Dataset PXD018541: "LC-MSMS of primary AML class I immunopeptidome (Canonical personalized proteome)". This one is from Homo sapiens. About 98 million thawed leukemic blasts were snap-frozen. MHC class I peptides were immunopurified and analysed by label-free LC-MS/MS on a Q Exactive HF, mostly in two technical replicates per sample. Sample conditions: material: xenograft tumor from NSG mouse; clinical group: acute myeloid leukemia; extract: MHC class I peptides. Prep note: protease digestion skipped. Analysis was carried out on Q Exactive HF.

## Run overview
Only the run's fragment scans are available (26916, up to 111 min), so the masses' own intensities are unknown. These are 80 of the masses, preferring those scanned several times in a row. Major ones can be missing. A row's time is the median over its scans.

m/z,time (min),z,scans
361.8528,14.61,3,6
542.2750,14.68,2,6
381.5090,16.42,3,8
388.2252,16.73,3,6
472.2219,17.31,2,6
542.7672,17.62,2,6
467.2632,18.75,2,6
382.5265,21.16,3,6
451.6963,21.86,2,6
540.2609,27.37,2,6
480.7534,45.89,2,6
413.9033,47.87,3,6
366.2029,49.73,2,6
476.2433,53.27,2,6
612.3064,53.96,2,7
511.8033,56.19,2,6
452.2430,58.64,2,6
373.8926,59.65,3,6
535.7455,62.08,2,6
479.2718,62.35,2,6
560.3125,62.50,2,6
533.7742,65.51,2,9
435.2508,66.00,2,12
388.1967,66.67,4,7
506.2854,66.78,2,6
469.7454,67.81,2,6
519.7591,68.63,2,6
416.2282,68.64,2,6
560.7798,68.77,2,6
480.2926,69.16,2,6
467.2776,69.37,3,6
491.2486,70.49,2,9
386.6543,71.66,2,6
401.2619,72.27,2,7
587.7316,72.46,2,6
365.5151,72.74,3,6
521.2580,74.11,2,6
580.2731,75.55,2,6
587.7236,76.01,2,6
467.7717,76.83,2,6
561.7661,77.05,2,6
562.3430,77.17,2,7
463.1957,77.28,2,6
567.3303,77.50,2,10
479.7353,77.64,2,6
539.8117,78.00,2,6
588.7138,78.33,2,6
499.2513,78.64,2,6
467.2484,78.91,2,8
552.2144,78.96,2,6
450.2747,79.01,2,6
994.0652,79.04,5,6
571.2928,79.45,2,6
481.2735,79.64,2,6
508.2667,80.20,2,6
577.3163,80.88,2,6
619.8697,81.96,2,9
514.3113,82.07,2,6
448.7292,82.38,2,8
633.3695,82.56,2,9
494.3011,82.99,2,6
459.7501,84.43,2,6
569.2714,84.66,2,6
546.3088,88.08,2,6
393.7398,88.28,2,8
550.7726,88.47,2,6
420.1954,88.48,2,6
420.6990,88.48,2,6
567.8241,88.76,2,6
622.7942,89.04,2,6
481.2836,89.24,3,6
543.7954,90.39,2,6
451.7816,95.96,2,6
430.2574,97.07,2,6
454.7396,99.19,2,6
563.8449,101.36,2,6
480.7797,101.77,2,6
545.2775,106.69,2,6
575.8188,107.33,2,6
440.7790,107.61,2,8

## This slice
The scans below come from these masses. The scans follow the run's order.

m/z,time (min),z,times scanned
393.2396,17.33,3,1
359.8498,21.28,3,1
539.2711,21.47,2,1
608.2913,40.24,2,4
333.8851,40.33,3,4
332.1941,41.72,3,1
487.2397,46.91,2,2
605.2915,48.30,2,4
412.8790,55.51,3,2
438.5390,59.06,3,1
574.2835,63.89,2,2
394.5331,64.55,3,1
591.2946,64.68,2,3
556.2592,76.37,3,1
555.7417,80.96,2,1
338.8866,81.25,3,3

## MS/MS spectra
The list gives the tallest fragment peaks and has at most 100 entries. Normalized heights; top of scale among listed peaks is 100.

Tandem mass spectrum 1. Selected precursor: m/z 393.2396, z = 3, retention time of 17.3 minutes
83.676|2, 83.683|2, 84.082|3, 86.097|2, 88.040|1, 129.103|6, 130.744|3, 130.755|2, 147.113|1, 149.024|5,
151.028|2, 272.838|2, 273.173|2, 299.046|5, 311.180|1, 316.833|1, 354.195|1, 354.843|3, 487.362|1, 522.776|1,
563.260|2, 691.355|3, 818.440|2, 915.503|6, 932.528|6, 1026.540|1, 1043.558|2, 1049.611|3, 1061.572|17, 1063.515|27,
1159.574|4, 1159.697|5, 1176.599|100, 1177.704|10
Proposed peptide: NRYEKIVKK [highly likely]
Annotation:
* 1177.704 = prec
* 129.103 = y1-H2O
* 691.355 = b5
* 84.082 = Imm-K-NH3
* 563.260 = b4
* 86.097 = Imm-L/I
* 487.362 = y4
* 147.113 = y1

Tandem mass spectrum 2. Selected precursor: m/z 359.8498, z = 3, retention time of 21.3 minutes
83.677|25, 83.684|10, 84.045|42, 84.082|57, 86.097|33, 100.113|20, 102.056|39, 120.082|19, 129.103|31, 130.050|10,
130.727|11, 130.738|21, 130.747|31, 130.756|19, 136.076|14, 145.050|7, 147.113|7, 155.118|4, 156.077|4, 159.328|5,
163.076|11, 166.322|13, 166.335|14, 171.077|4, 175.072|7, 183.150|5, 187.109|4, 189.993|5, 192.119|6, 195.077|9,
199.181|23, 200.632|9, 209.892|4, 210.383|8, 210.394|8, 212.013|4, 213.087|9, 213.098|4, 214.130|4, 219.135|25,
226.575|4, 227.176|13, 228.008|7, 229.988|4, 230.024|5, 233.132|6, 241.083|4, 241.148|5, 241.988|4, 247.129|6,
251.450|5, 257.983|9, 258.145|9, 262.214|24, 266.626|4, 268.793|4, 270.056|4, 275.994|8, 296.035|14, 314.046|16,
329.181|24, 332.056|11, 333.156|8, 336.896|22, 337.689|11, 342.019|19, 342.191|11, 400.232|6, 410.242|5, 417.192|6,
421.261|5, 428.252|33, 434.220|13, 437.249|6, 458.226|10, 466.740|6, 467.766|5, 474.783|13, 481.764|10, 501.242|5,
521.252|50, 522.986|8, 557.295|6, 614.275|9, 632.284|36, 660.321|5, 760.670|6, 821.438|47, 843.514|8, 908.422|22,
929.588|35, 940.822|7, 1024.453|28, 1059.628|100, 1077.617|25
Proposed peptide: KEAVESQRM [highly likely]
Annotation:
* 84.082 = Imm-K-NH3
* 521.252 = y4
* 84.045 = Imm-E-H2O
* 102.056 = Imm-E
* 632.284 = y5-H2O
* 428.252 = b4
* 329.181 = b3
* 434.220 = y3
* 258.145 = b2
* 557.295 = b5
* 417.192 = y3-NH3
* 410.242 = b4-H2O

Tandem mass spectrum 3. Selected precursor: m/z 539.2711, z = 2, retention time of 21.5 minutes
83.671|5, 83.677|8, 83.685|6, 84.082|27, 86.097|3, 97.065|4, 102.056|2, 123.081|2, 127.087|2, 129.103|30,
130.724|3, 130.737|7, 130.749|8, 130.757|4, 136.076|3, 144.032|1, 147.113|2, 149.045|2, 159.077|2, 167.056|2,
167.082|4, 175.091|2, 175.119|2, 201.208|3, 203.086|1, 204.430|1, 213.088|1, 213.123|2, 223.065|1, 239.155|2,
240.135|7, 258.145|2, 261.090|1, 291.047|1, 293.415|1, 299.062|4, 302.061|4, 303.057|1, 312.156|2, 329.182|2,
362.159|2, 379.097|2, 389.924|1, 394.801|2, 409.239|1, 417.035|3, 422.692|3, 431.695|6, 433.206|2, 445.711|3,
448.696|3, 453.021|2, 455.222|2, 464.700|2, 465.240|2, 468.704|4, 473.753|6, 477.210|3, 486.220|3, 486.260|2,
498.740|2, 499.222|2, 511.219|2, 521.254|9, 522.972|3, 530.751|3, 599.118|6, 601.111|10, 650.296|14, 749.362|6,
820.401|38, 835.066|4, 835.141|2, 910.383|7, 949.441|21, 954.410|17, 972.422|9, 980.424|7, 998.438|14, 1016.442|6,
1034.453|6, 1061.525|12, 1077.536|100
Same neutral mass as scan 2, at another charge and at about the same time. Shared peaks include that scan's b2, b3 and y4.
Proposed peptide: KEAVESQRM [almost certain]
Annotation:
* 1077.536 = prec
* 820.401 = y7
* 84.082 = Imm-K-NH3
* 949.441 = y8
* 650.296 = y5
* 521.254 = y4
* 240.135 = b2-H2O
* 749.362 = y6
* 258.145 = b2
* 102.056 = Imm-E
* 329.182 = b3
* 312.156 = b3-NH3

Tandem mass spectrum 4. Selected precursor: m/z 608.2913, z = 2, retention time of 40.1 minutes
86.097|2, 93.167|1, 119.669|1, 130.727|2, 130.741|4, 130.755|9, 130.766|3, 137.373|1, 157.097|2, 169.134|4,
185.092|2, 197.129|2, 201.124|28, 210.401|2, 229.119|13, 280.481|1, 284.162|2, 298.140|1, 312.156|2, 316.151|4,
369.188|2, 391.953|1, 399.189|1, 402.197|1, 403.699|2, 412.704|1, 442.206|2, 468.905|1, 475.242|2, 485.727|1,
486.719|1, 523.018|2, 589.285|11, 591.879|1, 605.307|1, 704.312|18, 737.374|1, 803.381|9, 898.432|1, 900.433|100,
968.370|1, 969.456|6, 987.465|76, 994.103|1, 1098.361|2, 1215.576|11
Proposed peptide: DISPVDNHRY [almost certain]
Annotation:
* 900.433 = y7
* 987.465 = y8
* 201.124 = a2
* 704.312 = y5
* 229.119 = b2
* 589.285 = y4
* 1215.576 = prec
* 803.381 = y6
* 969.456 = y8-H2O
* 316.151 = b3
* 169.134 = int. PV-CO
* 157.097 = int. SP-CO
* 312.156 = int. PVD
* 475.242 = y3
* 197.129 = int. PV
* 185.092 = int. SP
* 442.206 = y7-NH3++
* 86.097 = Imm-L/I
* 284.162 = int. SPV
* 399.189 = int. SPVD
* 298.140 = b3-H2O
* 402.197 = y6++
* 485.727 = y8-NH3++

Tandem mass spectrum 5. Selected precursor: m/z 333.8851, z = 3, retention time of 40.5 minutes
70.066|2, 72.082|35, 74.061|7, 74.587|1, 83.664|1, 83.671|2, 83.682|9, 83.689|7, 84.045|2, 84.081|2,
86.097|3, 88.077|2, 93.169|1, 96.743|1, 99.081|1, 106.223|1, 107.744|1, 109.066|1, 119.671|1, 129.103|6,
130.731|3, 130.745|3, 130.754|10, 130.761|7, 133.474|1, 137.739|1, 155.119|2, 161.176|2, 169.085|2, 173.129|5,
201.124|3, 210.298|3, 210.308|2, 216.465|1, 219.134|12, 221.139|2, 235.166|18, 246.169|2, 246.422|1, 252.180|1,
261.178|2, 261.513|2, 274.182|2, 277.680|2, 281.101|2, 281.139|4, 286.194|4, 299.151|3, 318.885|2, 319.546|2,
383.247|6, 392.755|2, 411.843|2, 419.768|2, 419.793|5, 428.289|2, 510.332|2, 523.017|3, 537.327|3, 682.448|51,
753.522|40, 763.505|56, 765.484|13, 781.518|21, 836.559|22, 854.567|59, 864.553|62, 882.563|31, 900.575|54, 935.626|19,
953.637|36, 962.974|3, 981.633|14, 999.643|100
Proposed peptide: RRAGIKVTV [almost certain]
Annotation:
* 999.643 = prec
* 864.553 = b8-H2O
* 854.567 = a8
* 763.505 = b7-H2O
* 682.448 = b6
* 753.522 = a7
* 72.082 = Imm-V
* 882.563 = b8
* 781.518 = b7
* 219.134 = y2
* 74.061 = Imm-T
* 86.097 = Imm-L/I
* 537.327 = b5-NH3
* 201.124 = y2-H2O
* 277.680 = b5++
* 84.081 = Imm-K-NH3
* 428.289 = y4-H2O
* 221.139 = b4++

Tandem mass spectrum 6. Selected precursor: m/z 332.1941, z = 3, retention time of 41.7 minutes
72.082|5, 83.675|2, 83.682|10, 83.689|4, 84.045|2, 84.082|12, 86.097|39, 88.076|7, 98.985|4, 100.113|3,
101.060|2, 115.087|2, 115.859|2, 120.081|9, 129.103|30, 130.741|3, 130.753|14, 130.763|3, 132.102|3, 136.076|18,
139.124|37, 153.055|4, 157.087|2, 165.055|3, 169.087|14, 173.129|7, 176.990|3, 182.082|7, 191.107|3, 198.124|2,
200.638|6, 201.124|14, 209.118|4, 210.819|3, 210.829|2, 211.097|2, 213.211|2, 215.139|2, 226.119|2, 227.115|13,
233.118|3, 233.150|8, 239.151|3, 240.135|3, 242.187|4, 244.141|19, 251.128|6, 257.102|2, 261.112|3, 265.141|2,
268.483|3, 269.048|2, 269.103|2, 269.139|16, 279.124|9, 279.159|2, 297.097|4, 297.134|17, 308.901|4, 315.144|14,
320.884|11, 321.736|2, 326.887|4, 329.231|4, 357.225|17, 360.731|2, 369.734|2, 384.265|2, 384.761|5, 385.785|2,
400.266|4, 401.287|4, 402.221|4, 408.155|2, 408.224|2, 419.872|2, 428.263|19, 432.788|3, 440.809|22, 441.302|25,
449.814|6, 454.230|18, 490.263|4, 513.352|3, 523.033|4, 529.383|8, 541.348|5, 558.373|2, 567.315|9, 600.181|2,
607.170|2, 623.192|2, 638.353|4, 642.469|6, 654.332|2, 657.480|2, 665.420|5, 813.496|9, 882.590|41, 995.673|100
Proposed peptide: SRIALKSGY [almost certain]
Annotation:
* 86.097 = Imm-L/I
* 244.141 = b2
* 428.263 = b4
* 136.076 = Imm-Y
* 454.230 = y4
* 357.225 = b3
* 227.115 = b2-NH3
* 84.082 = Imm-K-NH3
* 567.315 = y5
* 813.496 = b8
* 182.082 = y1
* 541.348 = b5
* 329.231 = a3
* 638.353 = y6
* 400.266 = a4
* 513.352 = a5
* 369.734 = b7-H2O++

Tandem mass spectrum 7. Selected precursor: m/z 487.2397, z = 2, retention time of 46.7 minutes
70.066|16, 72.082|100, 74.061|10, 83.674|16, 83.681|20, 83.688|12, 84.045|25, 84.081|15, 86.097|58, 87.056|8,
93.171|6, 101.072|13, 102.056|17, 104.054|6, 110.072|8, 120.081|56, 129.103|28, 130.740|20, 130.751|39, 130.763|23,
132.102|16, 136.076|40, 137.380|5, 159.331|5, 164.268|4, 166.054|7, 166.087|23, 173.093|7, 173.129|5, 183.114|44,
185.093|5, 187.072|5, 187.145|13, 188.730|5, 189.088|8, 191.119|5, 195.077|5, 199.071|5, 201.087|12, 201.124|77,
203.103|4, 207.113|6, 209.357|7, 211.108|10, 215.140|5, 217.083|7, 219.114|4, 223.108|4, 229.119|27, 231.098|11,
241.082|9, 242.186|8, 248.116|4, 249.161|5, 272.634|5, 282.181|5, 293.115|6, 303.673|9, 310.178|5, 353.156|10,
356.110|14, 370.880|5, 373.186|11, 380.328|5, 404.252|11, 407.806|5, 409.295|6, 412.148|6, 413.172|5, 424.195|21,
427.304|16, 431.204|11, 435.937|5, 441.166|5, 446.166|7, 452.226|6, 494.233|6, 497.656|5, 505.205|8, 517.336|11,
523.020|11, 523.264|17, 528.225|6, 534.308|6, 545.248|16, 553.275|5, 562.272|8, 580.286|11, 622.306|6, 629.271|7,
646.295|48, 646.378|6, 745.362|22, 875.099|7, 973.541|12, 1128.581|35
Proposed peptide: EVVTNHAGF [almost certain]
Annotation:
* 72.082 = Imm-V
* 201.124 = a2
* 120.081 = Imm-F
* 646.295 = y6
* 229.119 = b2
* 84.045 = Imm-E-H2O
* 166.087 = y1
* 745.362 = y7
* 424.195 = int. TNHA
* 102.056 = a1
* 545.248 = y5
* 431.204 = y4
* 373.186 = y7++
* 353.156 = int. TNH
* 74.061 = Imm-T
* 211.108 = b2-H2O
* 87.056 = Imm-N
* 110.072 = Imm-H
* 629.271 = y6-NH3
* 452.226 = int. VTNH
* 528.225 = y5-NH3
* 310.178 = b3-H2O
* 223.108 = y2

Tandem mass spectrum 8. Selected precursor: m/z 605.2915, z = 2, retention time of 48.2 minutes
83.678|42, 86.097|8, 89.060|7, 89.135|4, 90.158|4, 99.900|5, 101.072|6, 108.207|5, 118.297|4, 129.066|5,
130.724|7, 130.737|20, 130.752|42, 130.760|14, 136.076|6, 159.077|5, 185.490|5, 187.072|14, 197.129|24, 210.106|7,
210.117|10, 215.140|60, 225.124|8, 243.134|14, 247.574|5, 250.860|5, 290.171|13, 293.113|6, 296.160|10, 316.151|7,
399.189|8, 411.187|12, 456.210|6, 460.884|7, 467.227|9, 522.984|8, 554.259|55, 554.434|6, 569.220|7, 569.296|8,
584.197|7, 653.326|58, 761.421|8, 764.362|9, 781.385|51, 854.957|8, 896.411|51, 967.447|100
Proposed peptide: EIADQVSREY [almost certain]
Annotation:
* 967.447 = y8
* 215.140 = a2
* 653.326 = y5
* 554.259 = y4
* 896.411 = y7
* 781.385 = y6
* 243.134 = b2
* 187.072 = int. AD
* 411.187 = b4-H2O
* 296.160 = b3-H2O
* 764.362 = y6-NH3
* 467.227 = y3
* 225.124 = b2-H2O
* 86.097 = Imm-L/I
* 293.113 = y2-H2O
* 136.076 = Imm-Y
* 101.072 = Imm-Q
* 159.077 = int. AD-CO

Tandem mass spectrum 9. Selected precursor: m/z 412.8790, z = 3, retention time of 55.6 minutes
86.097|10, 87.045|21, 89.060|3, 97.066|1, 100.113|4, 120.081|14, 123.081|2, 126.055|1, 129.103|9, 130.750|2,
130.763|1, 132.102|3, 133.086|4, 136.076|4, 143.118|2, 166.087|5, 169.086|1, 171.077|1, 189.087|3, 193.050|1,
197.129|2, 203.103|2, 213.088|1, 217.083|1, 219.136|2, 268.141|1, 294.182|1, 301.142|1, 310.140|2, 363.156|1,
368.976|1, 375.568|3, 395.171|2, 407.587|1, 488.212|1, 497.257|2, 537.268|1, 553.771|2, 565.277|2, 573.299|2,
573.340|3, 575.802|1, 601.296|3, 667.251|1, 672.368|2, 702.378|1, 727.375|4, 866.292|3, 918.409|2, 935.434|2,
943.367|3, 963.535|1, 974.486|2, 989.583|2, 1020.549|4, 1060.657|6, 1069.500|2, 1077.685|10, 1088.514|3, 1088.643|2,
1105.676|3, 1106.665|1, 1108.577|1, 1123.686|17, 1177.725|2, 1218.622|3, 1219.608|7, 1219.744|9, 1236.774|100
Proposed peptide: SEDRLVNEKF [highly likely]
Annotation:
* 120.081 = Imm-F
* 86.097 = Imm-L/I
* 166.087 = y1
* 1020.549 = y8
* 189.087 = a2
* 601.296 = b5
* 573.299 = a5
* 537.268 = y4
* 488.212 = b4
* 294.182 = y2
* 217.083 = b2

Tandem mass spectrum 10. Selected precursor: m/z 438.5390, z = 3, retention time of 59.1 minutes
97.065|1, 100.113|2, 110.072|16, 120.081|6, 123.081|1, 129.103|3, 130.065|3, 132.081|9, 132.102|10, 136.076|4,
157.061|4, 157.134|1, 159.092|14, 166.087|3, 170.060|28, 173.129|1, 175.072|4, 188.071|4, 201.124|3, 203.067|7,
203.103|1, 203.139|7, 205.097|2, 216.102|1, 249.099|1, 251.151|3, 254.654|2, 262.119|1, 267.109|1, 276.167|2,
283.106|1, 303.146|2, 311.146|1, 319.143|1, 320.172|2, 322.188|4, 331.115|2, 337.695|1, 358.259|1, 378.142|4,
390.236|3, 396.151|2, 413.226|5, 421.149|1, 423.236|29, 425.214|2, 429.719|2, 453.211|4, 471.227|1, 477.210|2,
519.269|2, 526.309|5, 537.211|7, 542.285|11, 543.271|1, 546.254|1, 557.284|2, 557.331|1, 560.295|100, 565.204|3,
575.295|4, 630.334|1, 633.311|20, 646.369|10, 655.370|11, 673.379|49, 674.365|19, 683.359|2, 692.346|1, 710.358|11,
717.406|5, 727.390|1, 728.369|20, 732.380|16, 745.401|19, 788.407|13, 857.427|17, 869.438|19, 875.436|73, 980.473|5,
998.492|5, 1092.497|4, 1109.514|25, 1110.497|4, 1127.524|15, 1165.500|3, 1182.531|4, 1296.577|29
Proposed peptide: WEEHVNRTGW [almost certain]
Annotation:
* 1109.514 = b9
* 633.311 = y5
* 869.438 = y7
* 110.072 = Imm-H
* 732.380 = y6
* 1127.524 = y9
* 159.092 = Imm-W
* 980.473 = y8-H2O
* 1110.497 = y9-NH3
* 378.142 = int. EEH-H2O
* 205.097 = y1
* 396.151 = int. EEH
* 519.269 = y4
* 546.254 = b9-H2O++
* 262.119 = y2

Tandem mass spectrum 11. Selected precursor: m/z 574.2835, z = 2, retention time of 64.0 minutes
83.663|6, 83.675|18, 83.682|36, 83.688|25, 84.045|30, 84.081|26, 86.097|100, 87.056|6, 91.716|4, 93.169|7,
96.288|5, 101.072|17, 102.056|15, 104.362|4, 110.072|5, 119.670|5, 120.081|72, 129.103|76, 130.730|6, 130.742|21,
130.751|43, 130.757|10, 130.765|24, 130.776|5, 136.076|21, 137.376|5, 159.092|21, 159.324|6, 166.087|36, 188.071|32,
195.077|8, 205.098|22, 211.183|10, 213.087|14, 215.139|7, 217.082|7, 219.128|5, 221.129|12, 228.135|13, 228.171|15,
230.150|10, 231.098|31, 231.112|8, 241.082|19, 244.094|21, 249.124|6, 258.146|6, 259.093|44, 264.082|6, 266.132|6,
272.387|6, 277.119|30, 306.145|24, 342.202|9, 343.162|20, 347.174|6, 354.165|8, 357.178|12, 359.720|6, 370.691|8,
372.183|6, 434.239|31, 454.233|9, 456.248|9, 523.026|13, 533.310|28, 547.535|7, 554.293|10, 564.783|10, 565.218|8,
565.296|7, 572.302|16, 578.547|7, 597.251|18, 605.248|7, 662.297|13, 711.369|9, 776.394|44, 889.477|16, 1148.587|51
Proposed peptide: EEINEVKTW [almost certain]
Annotation:
* 86.097 = Imm-L/I
* 776.394 = y6
* 259.093 = b2
* 231.098 = a2
* 434.239 = y3
* 84.045 = Imm-E-H2O
* 533.310 = y4
* 84.081 = Imm-K-NH3
* 306.145 = y2
* 205.098 = y1
* 159.092 = Imm-W
* 343.162 = int. NEV
* 241.082 = b2-H2O
* 597.251 = b5-H2O
* 889.477 = y7
* 102.056 = a1
* 357.178 = int. EIN
* 456.248 = int. INEV
* 354.165 = b3-H2O
* 87.056 = Imm-N

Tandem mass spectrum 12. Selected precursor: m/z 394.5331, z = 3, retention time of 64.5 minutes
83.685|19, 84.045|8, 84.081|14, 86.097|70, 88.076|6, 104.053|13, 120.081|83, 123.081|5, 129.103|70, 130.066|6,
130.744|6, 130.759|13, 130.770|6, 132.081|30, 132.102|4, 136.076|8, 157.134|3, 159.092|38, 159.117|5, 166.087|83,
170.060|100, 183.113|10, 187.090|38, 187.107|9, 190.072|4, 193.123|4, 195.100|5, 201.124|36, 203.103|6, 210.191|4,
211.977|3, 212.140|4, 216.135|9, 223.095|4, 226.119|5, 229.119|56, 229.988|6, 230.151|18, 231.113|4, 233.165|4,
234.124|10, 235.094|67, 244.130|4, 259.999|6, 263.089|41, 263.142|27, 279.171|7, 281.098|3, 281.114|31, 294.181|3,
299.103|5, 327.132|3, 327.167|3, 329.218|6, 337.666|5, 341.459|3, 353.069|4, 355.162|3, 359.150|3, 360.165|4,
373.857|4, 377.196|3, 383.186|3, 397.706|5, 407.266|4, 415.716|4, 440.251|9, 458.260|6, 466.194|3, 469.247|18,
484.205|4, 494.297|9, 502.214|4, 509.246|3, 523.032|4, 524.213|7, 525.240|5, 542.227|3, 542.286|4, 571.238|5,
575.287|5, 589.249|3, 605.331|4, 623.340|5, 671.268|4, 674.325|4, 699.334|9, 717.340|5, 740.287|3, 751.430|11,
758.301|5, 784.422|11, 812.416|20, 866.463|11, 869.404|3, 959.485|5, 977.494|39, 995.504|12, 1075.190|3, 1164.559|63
Proposed peptide: WEDKESKIF [almost certain]
Annotation:
* 166.087 = y1
* 120.081 = Imm-F
* 86.097 = Imm-L/I
* 977.494 = y8-H2O
* 159.092 = Imm-W
* 84.081 = Imm-K-NH3
* 995.504 = y8
* 866.463 = y7
* 751.430 = y6
* 494.297 = y4
* 84.045 = Imm-E-H2O
* 279.171 = y2
* 458.260 = int. ESKI
* 329.218 = int. SKI
* 623.340 = y5
* 758.301 = b6-NH3
* 502.214 = int. EDKE
* 671.268 = b5-NH3
* 407.266 = y3
* 605.331 = y5-H2O
* 542.227 = b4-NH3

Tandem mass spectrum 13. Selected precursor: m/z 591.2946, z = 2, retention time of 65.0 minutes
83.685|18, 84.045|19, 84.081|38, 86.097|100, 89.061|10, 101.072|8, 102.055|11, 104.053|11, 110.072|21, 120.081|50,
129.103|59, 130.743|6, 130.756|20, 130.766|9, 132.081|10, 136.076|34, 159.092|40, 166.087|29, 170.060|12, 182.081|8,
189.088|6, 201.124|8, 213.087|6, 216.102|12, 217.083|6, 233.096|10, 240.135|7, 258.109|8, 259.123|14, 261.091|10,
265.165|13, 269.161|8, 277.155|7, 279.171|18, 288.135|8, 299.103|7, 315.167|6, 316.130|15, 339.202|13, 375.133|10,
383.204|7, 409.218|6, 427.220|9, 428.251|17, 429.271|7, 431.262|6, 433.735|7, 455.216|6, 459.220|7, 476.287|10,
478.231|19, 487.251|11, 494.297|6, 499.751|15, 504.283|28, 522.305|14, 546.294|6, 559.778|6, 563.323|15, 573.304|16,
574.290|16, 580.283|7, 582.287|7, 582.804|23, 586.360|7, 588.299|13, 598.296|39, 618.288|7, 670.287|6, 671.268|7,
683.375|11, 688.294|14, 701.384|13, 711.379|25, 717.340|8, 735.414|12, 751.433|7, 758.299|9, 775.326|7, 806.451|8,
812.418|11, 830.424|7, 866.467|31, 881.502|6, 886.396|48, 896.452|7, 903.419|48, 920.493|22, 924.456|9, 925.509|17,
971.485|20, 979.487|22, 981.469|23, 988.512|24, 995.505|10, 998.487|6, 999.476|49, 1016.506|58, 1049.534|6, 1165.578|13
The same neutral mass as scan 12, in a different charge state and at about the same time. Shared peaks include scan 12's y1, y2, y4, y6, y7 and y8.
Proposed peptide: WEDKESKIF [almost certain]
Annotation:
* 86.097 = Imm-L/I
* 1016.506 = b8
* 120.081 = Imm-F
* 999.476 = b8-NH3
* 886.396 = b7-NH3
* 903.419 = b7
* 159.092 = Imm-W
* 84.081 = Imm-K-NH3
* 866.467 = y7
* 166.087 = y1
* 988.512 = a8
* 84.045 = Imm-E-H2O
* 279.171 = y2
* 499.751 = b8-H2O++
* 316.130 = b2
* 688.294 = b5
* 102.055 = Imm-E
* 995.505 = y8
* 476.287 = y4-H2O
* 758.299 = b6-NH3
* 288.135 = a2
* 751.433 = y6
* 775.326 = b6
* 582.287 = prec-H2O++
* 671.268 = b5-NH3
* 433.735 = y7++
* 494.297 = y4
* 670.287 = b5-H2O
* 998.487 = b8-H2O

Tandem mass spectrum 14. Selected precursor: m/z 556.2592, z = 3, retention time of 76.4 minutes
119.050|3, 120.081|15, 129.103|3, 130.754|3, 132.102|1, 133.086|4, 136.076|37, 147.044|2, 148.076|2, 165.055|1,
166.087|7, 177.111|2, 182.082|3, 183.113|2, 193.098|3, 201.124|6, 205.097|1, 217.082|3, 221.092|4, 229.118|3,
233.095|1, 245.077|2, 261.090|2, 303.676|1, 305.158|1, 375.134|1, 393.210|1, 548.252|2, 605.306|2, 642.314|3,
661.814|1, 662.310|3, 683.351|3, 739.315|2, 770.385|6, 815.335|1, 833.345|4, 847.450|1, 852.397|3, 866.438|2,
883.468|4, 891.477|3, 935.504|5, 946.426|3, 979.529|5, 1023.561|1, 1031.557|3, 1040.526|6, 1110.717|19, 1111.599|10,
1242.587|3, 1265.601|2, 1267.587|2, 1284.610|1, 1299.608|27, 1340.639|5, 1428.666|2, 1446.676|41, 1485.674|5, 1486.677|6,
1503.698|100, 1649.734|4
Proposed peptide: YGFGSDRFGRDLNY [highly likely]
Annotation:
* 1503.698 = y13
* 1446.676 = y12
* 136.076 = Imm-Y
* 1299.608 = y11
* 120.081 = Imm-F
* 1486.677 = y13-NH3
* 1040.526 = y8
* 201.124 = int. DL-CO
* 1485.674 = b13
* 221.092 = b2
* 193.098 = a2
* 229.118 = int. DL
* 1242.587 = y10
* 182.082 = y1
* 1428.666 = y12-H2O
* 205.097 = int. GF

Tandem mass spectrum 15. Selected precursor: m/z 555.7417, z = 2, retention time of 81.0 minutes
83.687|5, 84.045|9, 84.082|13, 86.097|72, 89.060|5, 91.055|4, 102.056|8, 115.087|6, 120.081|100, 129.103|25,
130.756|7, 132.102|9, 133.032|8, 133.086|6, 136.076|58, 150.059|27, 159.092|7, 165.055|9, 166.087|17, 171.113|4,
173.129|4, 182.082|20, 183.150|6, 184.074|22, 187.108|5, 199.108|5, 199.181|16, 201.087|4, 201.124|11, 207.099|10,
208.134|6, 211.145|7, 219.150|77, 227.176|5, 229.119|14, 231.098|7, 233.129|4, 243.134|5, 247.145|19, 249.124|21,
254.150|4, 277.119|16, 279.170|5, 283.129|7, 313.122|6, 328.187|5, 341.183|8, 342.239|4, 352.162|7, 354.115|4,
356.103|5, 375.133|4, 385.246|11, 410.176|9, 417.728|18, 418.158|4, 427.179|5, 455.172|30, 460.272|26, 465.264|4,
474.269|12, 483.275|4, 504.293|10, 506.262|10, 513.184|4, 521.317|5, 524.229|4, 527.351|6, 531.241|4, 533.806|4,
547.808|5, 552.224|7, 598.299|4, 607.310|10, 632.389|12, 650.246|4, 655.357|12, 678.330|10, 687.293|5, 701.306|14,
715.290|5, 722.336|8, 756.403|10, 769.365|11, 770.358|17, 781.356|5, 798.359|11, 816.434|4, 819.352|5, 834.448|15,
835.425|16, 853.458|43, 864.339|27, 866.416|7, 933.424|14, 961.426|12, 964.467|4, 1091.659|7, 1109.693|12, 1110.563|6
Proposed peptide: FVVDHCPYM [almost certain]
Annotation:
* 120.081 = Imm-F
* 219.150 = a2
* 136.076 = Imm-Y
* 455.172 = int. VDHC
* 864.339 = y7
* 150.059 = y1
* 247.145 = b2
* 933.424 = a8
* 701.306 = b6
* 961.426 = b8
* 798.359 = b7
* 410.176 = y3
* 352.162 = int. VDH
* 313.122 = y2
* 356.103 = int. DHC
* 598.299 = b5
* 650.246 = y5
* 513.184 = y4

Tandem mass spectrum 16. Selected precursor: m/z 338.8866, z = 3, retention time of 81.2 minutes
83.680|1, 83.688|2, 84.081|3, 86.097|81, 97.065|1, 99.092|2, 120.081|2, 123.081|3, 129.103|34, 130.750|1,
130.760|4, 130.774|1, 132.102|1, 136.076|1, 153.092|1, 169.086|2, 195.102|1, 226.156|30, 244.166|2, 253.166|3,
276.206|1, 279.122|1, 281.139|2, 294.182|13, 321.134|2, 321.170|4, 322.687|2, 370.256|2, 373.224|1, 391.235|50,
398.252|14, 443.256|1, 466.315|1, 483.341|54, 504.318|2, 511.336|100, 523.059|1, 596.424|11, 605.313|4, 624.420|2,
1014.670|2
Proposed peptide: IRAGLIPKF [almost certain]
Annotation:
* 511.336 = b5
* 86.097 = Imm-L/I
* 483.341 = a5
* 391.235 = y3
* 226.156 = int. PK
* 398.252 = b4
* 294.182 = y2
* 596.424 = a6
* 84.081 = Imm-K-NH3
* 253.166 = b2-NH3
* 504.318 = y4
* 120.081 = Imm-F
* 624.420 = b6
* 370.256 = a4
* 373.224 = y3-H2O

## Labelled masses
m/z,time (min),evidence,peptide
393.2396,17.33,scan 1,NRYEKIVKK
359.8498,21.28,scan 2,KEAVESQRM
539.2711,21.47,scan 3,KEAVESQRM
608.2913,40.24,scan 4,DISPVDNHRY
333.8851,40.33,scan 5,RRAGIKVTV
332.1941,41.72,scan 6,SRIALKSGY
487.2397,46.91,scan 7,EVVTNHAGF
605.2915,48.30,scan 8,EIADQVSREY
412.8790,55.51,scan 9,SEDRLVNEKF
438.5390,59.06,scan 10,WEEHVNRTGW
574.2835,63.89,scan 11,EEINEVKTW
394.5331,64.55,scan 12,WEDKESKIF
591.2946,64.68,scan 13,WEDKESKIF
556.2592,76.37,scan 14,YGFGSDRFGRDLNY
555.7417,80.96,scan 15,FVVDHCPYM
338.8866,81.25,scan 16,IRAGLIPKF